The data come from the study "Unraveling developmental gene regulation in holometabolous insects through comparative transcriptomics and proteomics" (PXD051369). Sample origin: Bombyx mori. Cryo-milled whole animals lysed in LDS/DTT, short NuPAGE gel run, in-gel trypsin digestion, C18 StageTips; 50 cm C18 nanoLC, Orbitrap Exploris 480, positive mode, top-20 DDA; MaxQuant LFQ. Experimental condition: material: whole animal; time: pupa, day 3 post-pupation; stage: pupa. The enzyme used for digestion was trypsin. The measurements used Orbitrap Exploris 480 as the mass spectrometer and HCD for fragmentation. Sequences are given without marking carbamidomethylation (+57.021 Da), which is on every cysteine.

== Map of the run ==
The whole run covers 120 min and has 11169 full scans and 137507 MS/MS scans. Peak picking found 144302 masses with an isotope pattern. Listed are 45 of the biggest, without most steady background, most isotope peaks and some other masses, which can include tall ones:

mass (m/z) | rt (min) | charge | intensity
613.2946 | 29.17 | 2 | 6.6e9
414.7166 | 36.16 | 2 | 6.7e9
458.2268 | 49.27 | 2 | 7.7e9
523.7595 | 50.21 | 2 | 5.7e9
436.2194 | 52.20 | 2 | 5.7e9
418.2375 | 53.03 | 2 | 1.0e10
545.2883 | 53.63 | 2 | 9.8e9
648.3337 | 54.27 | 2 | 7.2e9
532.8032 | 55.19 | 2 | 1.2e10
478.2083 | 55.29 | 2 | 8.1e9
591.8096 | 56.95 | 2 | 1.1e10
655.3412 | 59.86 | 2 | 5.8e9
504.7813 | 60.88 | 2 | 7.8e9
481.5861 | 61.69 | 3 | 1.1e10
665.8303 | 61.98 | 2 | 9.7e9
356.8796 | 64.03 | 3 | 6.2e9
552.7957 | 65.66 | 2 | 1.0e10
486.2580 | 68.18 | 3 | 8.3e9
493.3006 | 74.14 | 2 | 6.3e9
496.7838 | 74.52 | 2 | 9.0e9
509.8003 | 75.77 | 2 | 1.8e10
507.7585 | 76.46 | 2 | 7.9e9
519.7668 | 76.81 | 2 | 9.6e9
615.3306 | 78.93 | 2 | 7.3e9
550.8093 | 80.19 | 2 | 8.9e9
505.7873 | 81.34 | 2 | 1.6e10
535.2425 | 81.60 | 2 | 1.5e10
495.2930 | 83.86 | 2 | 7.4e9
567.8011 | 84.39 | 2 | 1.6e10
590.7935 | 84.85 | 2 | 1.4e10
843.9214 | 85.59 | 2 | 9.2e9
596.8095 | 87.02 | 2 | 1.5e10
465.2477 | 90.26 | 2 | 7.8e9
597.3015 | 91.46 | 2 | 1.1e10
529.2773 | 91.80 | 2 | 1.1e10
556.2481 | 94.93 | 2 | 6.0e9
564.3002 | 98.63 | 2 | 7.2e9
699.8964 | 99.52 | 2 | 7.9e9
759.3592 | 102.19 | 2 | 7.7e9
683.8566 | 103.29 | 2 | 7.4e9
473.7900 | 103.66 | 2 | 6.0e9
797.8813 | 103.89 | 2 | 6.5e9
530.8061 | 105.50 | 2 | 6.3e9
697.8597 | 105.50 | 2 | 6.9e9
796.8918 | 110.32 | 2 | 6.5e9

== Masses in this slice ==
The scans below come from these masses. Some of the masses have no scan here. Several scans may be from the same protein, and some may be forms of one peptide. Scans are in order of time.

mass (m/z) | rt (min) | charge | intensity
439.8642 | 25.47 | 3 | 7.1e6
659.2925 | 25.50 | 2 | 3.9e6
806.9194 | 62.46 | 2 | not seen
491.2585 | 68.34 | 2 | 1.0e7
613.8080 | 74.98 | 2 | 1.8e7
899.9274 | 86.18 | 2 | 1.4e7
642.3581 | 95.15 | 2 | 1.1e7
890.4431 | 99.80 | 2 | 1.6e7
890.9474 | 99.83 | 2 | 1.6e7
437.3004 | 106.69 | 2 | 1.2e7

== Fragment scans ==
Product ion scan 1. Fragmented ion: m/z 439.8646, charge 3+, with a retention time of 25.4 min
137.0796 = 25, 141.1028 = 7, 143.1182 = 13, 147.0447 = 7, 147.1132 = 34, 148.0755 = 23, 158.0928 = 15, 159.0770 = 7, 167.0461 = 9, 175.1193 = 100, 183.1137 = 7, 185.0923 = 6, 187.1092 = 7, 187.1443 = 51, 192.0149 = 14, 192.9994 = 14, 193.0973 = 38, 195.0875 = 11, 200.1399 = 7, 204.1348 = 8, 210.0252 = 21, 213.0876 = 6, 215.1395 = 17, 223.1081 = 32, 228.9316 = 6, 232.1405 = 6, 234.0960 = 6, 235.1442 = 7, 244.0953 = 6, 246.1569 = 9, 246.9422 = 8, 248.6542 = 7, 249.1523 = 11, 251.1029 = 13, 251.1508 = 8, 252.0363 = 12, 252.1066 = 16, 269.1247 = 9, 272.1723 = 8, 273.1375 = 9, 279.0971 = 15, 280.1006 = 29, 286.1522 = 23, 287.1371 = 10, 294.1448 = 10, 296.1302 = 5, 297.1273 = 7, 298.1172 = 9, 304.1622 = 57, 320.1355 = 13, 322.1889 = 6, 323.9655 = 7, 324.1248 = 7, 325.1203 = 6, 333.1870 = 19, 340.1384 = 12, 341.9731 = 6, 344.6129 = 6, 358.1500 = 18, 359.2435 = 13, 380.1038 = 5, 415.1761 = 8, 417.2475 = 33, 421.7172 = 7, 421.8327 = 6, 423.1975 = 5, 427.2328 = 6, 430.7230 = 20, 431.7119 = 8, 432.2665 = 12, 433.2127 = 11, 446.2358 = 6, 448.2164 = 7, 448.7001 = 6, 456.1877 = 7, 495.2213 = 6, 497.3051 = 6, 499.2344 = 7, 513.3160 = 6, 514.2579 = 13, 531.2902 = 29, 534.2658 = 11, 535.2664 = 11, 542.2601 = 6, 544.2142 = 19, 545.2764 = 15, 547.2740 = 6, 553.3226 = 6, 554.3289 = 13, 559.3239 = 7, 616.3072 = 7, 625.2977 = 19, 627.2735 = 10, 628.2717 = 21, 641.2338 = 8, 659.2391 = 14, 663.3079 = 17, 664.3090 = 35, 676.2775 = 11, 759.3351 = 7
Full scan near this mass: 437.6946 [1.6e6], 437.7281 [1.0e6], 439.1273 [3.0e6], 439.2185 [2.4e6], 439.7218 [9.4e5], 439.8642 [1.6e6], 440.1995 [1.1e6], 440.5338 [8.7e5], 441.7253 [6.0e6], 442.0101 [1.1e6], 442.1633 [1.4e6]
Annotation: 175.1193 is y1 +R; 304.1622 is y2 +E; 417.2475 is y3 +I; 531.2902 is y4 +N; 358.1500 is b3 +GYH; 415.1761 is b4 +G; 544.2142 is b5 +E; 659.2391 is b6 +D; 158.0928 is y1-NH3; 286.1522 is y2-H2O; 287.1371 is y2-NH3; 514.2579 is y4-NH3; 340.1384 is b3-H2O; 641.2338 is b6-H2O; 193.0973 is a2
Assignment: GYHGEDQNIER (99%)

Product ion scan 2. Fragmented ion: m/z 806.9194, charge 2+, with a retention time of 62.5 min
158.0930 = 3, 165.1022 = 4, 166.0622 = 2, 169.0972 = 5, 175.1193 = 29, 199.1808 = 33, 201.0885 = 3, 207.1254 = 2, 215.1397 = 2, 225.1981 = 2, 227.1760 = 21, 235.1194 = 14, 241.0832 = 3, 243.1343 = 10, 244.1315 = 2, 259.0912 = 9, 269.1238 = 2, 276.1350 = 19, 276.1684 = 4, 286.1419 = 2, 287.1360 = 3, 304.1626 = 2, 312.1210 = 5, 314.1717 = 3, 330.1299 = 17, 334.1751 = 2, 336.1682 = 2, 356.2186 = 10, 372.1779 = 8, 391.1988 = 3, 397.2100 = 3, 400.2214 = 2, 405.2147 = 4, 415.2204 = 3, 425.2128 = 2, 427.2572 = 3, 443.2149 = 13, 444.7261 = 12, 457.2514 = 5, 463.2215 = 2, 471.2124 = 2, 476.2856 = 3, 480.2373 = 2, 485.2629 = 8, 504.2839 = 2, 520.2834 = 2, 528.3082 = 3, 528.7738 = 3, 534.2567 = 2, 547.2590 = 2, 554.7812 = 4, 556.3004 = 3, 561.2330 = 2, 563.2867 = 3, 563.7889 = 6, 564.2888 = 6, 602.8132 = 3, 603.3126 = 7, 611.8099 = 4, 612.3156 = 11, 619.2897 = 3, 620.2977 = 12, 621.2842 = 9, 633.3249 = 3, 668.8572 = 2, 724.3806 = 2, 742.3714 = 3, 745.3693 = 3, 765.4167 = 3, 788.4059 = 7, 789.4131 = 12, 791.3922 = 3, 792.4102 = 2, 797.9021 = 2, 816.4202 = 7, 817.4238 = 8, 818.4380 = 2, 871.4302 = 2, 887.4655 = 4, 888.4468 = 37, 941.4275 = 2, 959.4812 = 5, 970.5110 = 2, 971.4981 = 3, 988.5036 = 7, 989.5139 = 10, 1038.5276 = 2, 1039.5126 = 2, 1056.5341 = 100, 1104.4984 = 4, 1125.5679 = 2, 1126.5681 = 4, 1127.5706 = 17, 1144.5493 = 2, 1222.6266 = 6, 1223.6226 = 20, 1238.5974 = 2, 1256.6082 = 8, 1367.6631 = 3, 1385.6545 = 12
Annotation: 175.1193 is y1 +R; 276.1684 is y2 +T; 405.2147 is y3 +E; 534.2567 is y4 +E; 621.2842 is y5 +S; 791.3922 is y7 +GL; 888.4468 is y8 +P; 444.7261 is y8++; 959.4812 is y9 +A; 1056.5341 is y10 +P; 528.7738 is y10++; 1127.5706 is y11 +A; 564.2888 is y11++; 1256.6082 is y12 +E; 1385.6545 is y13 +E; 227.1760 is b2 +II; 356.2186 is b3 +E; 485.2629 is b4 +E; 556.3004 is b5 +A; 724.3806 is b7 +PA; 158.0930 is y1-NH3; 1038.5276 is y10-H2O; 1039.5126 is y10-NH3; 1238.5974 is y12-H2O; 620.2977 is y12-NH3++; 1367.6631 is y13-H2O; 199.1808 is a2; 797.9021 is prec-NH3++; 169.0972 is internal-AP; 201.0885 is internal-EA; 215.1397 is internal-IE-CO; 241.0832 is internal-EE-H2O; 243.1343 is internal-IE; 259.0912 is internal-EE; 312.1210 is internal-EEA-H2O; 330.1299 is internal-EEA; 372.1779 is internal-IEE; 443.2149 is internal-IEEA
Assignment: IIEEAPAPGLSEETR as its M+1 isotope (99%)

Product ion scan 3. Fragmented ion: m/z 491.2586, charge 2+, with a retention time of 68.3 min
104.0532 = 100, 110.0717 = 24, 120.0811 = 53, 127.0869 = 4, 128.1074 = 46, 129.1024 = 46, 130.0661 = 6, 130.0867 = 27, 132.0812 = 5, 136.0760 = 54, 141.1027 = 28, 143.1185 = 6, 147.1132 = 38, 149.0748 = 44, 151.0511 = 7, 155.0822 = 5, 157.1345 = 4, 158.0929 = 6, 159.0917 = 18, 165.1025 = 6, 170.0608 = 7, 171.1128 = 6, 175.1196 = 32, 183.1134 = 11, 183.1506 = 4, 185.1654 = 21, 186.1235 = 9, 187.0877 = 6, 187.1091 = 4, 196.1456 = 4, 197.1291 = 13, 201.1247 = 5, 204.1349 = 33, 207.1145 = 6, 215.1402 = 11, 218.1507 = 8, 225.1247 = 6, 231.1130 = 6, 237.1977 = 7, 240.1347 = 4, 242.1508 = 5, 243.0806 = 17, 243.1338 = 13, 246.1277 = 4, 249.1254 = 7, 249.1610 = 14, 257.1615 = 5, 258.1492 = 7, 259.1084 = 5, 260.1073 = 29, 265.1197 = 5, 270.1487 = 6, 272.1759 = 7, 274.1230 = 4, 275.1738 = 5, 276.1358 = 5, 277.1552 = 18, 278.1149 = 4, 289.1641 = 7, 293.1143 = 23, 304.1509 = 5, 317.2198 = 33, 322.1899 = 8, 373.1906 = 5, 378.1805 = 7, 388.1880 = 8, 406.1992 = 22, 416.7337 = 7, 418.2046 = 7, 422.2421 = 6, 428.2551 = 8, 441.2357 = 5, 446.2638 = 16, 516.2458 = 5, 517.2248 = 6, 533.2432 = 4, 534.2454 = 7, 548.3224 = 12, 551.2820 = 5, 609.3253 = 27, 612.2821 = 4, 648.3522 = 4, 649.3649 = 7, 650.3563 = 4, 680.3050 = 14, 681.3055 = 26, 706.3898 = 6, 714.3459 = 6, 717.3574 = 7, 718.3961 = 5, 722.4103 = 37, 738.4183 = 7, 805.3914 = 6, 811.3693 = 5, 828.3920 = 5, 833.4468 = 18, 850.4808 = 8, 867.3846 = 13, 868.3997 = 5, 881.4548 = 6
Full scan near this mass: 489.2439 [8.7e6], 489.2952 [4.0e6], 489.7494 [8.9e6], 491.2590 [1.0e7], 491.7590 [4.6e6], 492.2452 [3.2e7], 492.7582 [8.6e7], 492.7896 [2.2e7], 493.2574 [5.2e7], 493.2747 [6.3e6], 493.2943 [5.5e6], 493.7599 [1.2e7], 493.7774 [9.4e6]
Annotation: 147.1132 is y1 +K; 204.1349 is y2 +G; 317.2198 is y3 +L; 446.2638 is y4 +E; 609.3253 is y5 +Y; 722.4103 is y6 +L; 260.1073 is b2 +MQ; 373.1906 is b3 +L; 129.1024 is y1-H2O; 130.0867 is y1-NH3; 186.1235 is y2-H2O; 187.1091 is y2-NH3; 428.2551 is y4-H2O; 833.4468 is y7-NH3; 416.7337 is y7-H2O++; 243.0806 is b2-NH3; 388.1880 is internal-LYE-H2O; 406.1992 is internal-LYE; 104.0532 is imm M; 136.0760 is imm Y
Assignment: MQLYELGK (99%)

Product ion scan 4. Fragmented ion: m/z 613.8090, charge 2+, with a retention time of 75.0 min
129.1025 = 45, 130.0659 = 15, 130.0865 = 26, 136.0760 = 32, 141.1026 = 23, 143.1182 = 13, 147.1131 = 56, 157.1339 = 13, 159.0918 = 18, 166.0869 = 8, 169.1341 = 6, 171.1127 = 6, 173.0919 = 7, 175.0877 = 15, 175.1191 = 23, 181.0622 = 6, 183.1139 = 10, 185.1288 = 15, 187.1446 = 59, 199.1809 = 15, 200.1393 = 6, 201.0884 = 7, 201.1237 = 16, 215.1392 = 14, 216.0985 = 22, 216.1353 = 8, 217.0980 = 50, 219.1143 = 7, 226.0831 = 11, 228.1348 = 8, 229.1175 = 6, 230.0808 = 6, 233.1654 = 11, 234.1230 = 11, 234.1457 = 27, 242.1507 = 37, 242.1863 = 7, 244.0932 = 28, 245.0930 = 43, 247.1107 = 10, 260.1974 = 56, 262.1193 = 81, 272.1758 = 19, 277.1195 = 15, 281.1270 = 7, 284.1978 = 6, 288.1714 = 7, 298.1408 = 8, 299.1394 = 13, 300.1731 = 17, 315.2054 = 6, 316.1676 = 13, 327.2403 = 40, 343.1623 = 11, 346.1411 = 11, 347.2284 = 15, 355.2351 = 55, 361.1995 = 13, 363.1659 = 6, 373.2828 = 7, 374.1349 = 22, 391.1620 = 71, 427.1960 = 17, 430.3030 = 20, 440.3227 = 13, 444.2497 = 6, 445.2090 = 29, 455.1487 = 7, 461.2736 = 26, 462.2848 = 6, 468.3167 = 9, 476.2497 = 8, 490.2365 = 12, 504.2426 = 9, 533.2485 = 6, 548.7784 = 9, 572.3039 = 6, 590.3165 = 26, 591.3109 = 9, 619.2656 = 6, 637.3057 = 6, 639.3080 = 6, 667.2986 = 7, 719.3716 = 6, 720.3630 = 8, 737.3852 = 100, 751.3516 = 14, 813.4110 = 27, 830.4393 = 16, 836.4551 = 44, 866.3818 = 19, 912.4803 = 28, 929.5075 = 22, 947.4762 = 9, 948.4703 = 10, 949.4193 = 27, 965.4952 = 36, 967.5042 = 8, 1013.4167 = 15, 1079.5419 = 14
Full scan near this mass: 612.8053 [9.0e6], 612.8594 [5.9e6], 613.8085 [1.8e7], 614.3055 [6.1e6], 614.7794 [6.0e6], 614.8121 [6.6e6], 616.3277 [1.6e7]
Annotation: 147.1131 is y1 +K; 234.1457 is y2 +S; 347.2284 is y3 +L; 461.2736 is y4 +N; 590.3165 is y5 +E; 737.3852 is y6 +F; 836.4551 is y7 +V; 965.4952 is y8 +E; 1079.5419 is y9 +N; 262.1193 is b2 +FN; 391.1620 is b3 +E; 490.2365 is b4 +V; 637.3057 is b5 +F; 129.1025 is y1-H2O; 130.0865 is y1-NH3; 216.1353 is y2-H2O; 444.2497 is y4-NH3; 572.3039 is y5-H2O; 719.3716 is y6-H2O; 720.3630 is y6-NH3; 948.4703 is y8-NH3; 245.0930 is b2-NH3; 374.1349 is b3-NH3; 234.1230 is a2; 363.1659 is a3; 343.1623 is internal-NEV
Assignment: FNEVFENLSK (99%)

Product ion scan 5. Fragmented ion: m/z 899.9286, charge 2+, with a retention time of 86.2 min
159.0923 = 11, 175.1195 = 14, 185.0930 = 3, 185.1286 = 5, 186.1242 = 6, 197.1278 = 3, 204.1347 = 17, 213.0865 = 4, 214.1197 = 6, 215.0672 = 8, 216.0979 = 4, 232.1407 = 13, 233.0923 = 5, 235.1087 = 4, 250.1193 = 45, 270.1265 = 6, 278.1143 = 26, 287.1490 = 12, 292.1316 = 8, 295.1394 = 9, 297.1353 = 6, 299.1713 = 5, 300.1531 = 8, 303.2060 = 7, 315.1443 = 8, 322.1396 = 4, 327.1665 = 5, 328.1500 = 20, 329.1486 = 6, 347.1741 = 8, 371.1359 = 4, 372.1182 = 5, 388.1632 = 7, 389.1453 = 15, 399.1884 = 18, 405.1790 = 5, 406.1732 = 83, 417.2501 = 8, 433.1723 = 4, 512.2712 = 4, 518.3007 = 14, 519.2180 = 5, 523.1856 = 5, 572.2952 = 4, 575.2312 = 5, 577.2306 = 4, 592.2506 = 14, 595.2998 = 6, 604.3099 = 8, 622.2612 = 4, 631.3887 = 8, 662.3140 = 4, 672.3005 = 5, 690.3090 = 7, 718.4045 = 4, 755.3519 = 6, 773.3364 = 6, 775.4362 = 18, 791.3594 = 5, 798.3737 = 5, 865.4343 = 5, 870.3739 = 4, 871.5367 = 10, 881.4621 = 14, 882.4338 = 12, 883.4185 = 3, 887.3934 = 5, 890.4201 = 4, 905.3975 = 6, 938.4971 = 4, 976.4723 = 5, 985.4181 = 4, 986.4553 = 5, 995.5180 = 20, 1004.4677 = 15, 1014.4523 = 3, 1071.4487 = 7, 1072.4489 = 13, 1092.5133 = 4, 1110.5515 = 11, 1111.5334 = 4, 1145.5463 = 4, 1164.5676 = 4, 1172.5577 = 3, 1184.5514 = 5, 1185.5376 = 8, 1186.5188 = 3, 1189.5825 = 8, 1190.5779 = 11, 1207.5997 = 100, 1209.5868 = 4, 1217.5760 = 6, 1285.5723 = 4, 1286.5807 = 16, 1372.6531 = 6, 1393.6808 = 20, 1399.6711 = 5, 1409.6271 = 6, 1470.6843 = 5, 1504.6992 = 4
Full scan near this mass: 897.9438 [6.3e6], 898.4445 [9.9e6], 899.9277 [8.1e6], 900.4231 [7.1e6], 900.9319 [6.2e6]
Annotation: 204.1347 is y2 +GK; 303.2060 is y3 +V; 417.2501 is y4 +N; 518.3007 is y5 +T; 631.3887 is y6 +L; 718.4045 is y7 +S; 775.4362 is y8 +G; 938.4971 is y9 +Y; 995.5180 is y10 +G; 1110.5515 is y11 +D; 1207.5997 is y12 +P; 604.3099 is y12++; 1393.6808 is y13 +W; 278.1143 is b2 +NY; 406.1732 is b3 +Q; 592.2506 is b4 +W; 186.1242 is y2-H2O; 1092.5133 is y11-H2O; 1189.5825 is y12-H2O; 1190.5779 is y12-NH3; 595.2998 is y12-H2O++; 1504.6992 is y14-NH3; 388.1632 is b3-H2O; 389.1453 is b3-NH3; 575.2312 is b4-NH3; 250.1193 is a2; 185.0930 is internal-PD-CO; 213.0865 is internal-PD; 214.1197 is internal-NV; 216.0979 is internal-TN; 287.1490 is internal-QW-CO; 292.1316 is internal-YQ; 315.1443 is internal-QW; 433.1723 is internal-PDGY; 577.2306 is internal-PDGYGS; 159.0923 is imm W
Assignment: NYQWPDGYGSLTNVGK (99%)

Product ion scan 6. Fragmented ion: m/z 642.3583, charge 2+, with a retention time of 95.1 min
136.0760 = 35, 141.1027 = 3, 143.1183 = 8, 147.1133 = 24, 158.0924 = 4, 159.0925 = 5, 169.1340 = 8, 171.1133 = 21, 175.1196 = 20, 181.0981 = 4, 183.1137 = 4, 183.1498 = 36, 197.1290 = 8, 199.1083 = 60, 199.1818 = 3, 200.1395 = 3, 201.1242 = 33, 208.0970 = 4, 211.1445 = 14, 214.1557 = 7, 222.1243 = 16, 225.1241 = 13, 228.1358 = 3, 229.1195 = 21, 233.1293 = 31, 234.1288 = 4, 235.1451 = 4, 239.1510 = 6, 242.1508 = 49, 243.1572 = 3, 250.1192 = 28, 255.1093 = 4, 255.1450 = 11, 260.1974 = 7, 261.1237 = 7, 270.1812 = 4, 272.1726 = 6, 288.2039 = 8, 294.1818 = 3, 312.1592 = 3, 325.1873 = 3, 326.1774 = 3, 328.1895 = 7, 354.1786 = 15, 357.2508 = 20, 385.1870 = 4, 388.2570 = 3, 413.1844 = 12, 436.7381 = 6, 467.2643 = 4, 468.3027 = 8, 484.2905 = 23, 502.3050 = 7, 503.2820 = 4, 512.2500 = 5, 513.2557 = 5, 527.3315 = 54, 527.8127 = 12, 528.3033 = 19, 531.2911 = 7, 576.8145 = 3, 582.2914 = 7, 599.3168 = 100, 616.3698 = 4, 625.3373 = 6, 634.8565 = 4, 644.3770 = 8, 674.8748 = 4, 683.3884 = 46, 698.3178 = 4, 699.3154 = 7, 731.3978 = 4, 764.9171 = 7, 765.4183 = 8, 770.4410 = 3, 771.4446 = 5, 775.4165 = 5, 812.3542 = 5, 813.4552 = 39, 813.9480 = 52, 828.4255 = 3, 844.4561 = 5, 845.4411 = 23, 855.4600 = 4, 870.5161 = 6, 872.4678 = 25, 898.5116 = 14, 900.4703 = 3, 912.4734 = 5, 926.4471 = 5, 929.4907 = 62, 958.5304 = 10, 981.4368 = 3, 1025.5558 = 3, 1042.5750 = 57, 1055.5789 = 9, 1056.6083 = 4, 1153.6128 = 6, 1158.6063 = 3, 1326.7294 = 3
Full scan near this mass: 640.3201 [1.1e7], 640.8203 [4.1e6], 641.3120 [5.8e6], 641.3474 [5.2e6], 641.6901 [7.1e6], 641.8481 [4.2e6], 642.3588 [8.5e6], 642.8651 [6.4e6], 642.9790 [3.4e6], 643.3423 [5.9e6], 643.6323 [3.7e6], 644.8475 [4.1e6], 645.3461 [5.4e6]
Annotation: 175.1196 is y1 +R; 288.2039 is y2 +I; 531.2911 is y4 +NE; 644.3770 is y5 +L; 775.4165 is y6 +M; 872.4678 is y7 +P; 436.7381 is y7++; 929.4907 is y8 +G; 1042.5750 is y9 +I; 242.1508 is b2 +LQ; 158.0924 is y1-NH3; 1025.5558 is y9-NH3; 1153.6128 is y10-NH3; 576.8145 is y10-H2O++; 225.1241 is b2-NH3; 214.1557 is a2
Assignment: LQIGPMLNEIR (90%)
Probably mixed in: DLPIDNLDQLK, charge 2, m/z 642.35; its peaks: 147.1133 is y1; 229.1195 is b2; 260.1974 is y2; 388.2570 is y3; 503.2820 is y4; 616.3698 is y5; 845.4411 is y7; 958.5304 is y8; 1055.5789 is y9

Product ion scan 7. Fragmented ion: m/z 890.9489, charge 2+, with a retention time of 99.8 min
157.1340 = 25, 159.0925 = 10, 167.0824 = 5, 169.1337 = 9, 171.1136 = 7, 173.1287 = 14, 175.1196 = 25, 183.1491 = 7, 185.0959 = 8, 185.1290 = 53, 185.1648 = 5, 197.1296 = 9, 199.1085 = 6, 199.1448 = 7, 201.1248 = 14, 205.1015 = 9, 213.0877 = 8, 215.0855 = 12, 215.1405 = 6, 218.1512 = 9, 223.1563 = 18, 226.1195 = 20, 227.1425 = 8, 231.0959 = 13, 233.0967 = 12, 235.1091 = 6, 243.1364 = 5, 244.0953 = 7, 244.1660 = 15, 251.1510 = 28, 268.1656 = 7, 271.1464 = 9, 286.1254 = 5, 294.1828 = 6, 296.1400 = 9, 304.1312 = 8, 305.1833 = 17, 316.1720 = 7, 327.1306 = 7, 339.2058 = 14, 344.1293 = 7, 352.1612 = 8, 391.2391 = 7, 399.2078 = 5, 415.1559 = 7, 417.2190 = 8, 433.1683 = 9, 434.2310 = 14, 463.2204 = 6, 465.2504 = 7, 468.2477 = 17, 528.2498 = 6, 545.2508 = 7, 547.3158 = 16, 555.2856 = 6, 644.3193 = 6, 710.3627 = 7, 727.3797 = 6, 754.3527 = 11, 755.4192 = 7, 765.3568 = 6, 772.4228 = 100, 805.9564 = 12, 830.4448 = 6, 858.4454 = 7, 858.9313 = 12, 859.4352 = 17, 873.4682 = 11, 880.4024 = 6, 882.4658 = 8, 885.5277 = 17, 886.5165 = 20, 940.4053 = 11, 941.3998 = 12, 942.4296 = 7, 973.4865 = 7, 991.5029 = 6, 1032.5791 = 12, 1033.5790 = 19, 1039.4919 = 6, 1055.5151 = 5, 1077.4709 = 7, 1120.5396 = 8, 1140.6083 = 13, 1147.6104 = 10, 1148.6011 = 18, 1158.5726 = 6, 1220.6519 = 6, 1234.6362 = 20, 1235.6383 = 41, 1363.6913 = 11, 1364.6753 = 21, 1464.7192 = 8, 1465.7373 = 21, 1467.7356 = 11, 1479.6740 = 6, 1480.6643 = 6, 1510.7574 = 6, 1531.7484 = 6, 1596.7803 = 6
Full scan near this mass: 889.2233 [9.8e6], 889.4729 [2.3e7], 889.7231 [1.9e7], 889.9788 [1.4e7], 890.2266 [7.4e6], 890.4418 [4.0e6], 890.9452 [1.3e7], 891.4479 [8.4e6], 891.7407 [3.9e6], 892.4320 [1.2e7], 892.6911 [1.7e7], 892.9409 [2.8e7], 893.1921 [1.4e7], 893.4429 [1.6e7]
Annotation: 218.1512 is y2 +AK; 305.1833 is y3 +S; 434.2310 is y4 +E; 547.3158 is y5 +L; 772.4228 is y7 +PQ; 1032.5791 is y9 +FL; 1147.6104 is y10 +D; 1234.6362 is y11 +S; 1363.6913 is y12 +E; 1464.7192 is y13 +T; 185.1290 is b2 +IA; 316.1720 is b3 +M; 417.2190 is b4 +T; 201.1248 is y2-NH3; 399.2078 is b4-H2O; 528.2498 is b5-H2O; 157.1340 is a2; 339.2058 is internal-LPQ; 463.2204 is internal-SDFL; 468.2477 is internal-PQLE; 1033.5790 is y9 isotope; 1235.6383 is y11 isotope
Assignment: IAMTESDFLPQLESAK as its M+1 isotope (99%)

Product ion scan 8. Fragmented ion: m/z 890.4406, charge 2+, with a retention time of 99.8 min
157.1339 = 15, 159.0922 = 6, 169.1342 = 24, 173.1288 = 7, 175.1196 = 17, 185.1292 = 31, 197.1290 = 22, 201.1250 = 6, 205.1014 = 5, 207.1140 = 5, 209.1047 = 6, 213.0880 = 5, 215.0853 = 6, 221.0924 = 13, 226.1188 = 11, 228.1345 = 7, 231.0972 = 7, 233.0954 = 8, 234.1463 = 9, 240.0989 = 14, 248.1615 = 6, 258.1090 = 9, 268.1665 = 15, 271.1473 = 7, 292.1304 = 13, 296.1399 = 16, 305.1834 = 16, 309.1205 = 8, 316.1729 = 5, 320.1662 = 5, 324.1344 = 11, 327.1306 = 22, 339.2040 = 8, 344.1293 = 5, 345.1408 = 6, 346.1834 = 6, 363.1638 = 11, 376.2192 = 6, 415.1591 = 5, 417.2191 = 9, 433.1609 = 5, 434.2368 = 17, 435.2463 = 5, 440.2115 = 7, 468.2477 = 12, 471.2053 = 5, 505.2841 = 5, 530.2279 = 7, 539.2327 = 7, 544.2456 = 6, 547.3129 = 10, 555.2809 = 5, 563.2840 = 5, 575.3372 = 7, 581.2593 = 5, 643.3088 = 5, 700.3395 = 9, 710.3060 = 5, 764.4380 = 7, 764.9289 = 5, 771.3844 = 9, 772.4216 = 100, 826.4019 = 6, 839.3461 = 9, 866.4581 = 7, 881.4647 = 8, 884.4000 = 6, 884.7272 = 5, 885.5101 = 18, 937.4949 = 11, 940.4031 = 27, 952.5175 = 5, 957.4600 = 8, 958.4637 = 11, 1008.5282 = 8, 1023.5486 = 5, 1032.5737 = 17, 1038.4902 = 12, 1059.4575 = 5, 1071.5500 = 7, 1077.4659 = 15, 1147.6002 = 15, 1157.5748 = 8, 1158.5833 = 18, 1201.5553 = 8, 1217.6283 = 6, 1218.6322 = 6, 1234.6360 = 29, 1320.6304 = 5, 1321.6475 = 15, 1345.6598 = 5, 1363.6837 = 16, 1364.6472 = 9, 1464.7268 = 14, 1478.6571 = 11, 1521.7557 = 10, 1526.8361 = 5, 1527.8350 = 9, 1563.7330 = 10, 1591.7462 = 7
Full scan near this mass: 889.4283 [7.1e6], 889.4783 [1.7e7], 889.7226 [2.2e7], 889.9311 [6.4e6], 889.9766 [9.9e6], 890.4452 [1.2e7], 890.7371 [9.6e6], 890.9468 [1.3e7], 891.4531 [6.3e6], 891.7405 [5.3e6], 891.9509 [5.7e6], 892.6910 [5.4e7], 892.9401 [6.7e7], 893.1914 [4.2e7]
Annotation: 305.1834 is y3 +SAK; 547.3129 is y5 +LE; 772.4216 is y7 +PQ; 885.5101 is y8 +L; 1032.5737 is y9 +F; 1147.6002 is y10 +D; 1234.6360 is y11 +S; 1363.6837 is y12 +E; 1464.7268 is y13 +T; 185.1292 is b2 +IA; 316.1729 is b3 +M; 417.2191 is b4 +T; 201.1250 is y2-NH3; 1217.6283 is y11-NH3; 1345.6598 is y12-H2O; 157.1339 is a2; 339.2040 is internal-LPQ; 433.1609 is internal-TESD; 468.2477 is internal-PQLE; 555.2809 is internal-PQLES; 1218.6322 is y11-NH3 isotope
Assignment: IAMTESDFLPQLESAK (90%)

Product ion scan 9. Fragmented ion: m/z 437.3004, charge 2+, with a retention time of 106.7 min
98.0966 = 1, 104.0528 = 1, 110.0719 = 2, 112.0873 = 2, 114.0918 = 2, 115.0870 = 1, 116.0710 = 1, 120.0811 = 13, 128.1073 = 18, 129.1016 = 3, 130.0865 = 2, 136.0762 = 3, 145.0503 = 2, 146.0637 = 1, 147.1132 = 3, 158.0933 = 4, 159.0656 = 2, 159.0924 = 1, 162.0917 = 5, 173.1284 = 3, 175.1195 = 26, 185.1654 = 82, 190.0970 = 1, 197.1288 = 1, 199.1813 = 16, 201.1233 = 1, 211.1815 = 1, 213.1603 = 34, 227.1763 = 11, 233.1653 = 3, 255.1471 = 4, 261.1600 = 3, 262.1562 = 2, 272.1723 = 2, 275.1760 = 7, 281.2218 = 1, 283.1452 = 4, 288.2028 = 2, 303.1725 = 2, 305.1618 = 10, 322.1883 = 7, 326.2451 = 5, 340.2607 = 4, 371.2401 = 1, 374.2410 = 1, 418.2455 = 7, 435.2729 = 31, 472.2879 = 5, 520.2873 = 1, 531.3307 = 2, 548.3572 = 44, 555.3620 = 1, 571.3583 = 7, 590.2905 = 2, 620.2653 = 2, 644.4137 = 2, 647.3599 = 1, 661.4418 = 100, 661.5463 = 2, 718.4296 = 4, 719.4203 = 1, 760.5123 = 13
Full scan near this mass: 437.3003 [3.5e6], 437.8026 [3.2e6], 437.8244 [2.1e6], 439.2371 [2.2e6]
Annotation: 175.1195 is y1 +R; 322.1883 is y2 +F; 435.2729 is y3 +L; 548.3572 is y4 +I; 661.4418 is y5 +I; 760.5123 is y6 +V; 213.1603 is b2 +LV; 326.2451 is b3 +I; 158.0933 is y1-NH3; 305.1618 is y2-NH3; 418.2455 is y3-NH3; 531.3307 is y4-NH3; 644.4137 is y5-NH3; 185.1654 is a2; 199.1813 is internal-II-CO; 227.1763 is internal-II; 233.1653 is internal-LF-CO; 261.1600 is internal-LF; 340.2607 is internal-IIL; 112.0873 is imm R-NH3; 120.0811 is imm F
Assignment: LVIILFR (95%)

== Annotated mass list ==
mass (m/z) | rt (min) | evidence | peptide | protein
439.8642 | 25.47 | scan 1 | GYHGEDQNIER | Methylcrotonoyl-CoA carboxylase subunit alpha, mitochondrial (A0A8R2AL20)
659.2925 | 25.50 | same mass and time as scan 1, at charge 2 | GYHGEDQNIER | Methylcrotonoyl-CoA carboxylase subunit alpha, mitochondrial (A0A8R2AL20)
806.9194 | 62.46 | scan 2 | IIEEAPAPGLSEETR as its M+1 isotope | Methylcrotonoyl-CoA carboxylase subunit alpha, mitochondrial (A0A8R2AL20)
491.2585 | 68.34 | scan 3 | MQLYELGK | Lysosomal acid phosphatase (A0A8R1WHA6)
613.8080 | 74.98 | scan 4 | FNEVFENLSK | Lysosomal acid phosphatase (A0A8R1WHA6)
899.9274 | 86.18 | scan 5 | NYQWPDGYGSLTNVGK | Lysosomal acid phosphatase (A0A8R1WHA6)
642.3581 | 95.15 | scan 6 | LQIGPMLNEIR | Lysosomal acid phosphatase (A0A8R1WHA6)
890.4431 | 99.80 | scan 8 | IAMTESDFLPQLESAK | Methylcrotonoyl-CoA carboxylase subunit alpha, mitochondrial (A0A8R2AL20)
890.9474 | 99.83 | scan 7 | IAMTESDFLPQLESAK as its M+1 isotope | Methylcrotonoyl-CoA carboxylase subunit alpha, mitochondrial (A0A8R2AL20)
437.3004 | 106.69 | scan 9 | LVIILFR | Lysosomal acid phosphatase (A0A8R1WHA6)

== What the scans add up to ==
- Scans 1, 2, 7 and 8: 3 peptides of Methylcrotonoyl-CoA carboxylase subunit alpha, mitochondrial (A0A8R2AL20). These scans cover residues 167-177, 204-219 and 272-286 of its 708 residues.
- Scans 3, 4, 5, 6 and 9: 5 peptides of Lysosomal acid phosphatase (A0A8R1WHA6). These scans cover residues 63-69, 86-109, 206-215 and 276-286 of its 402 residues.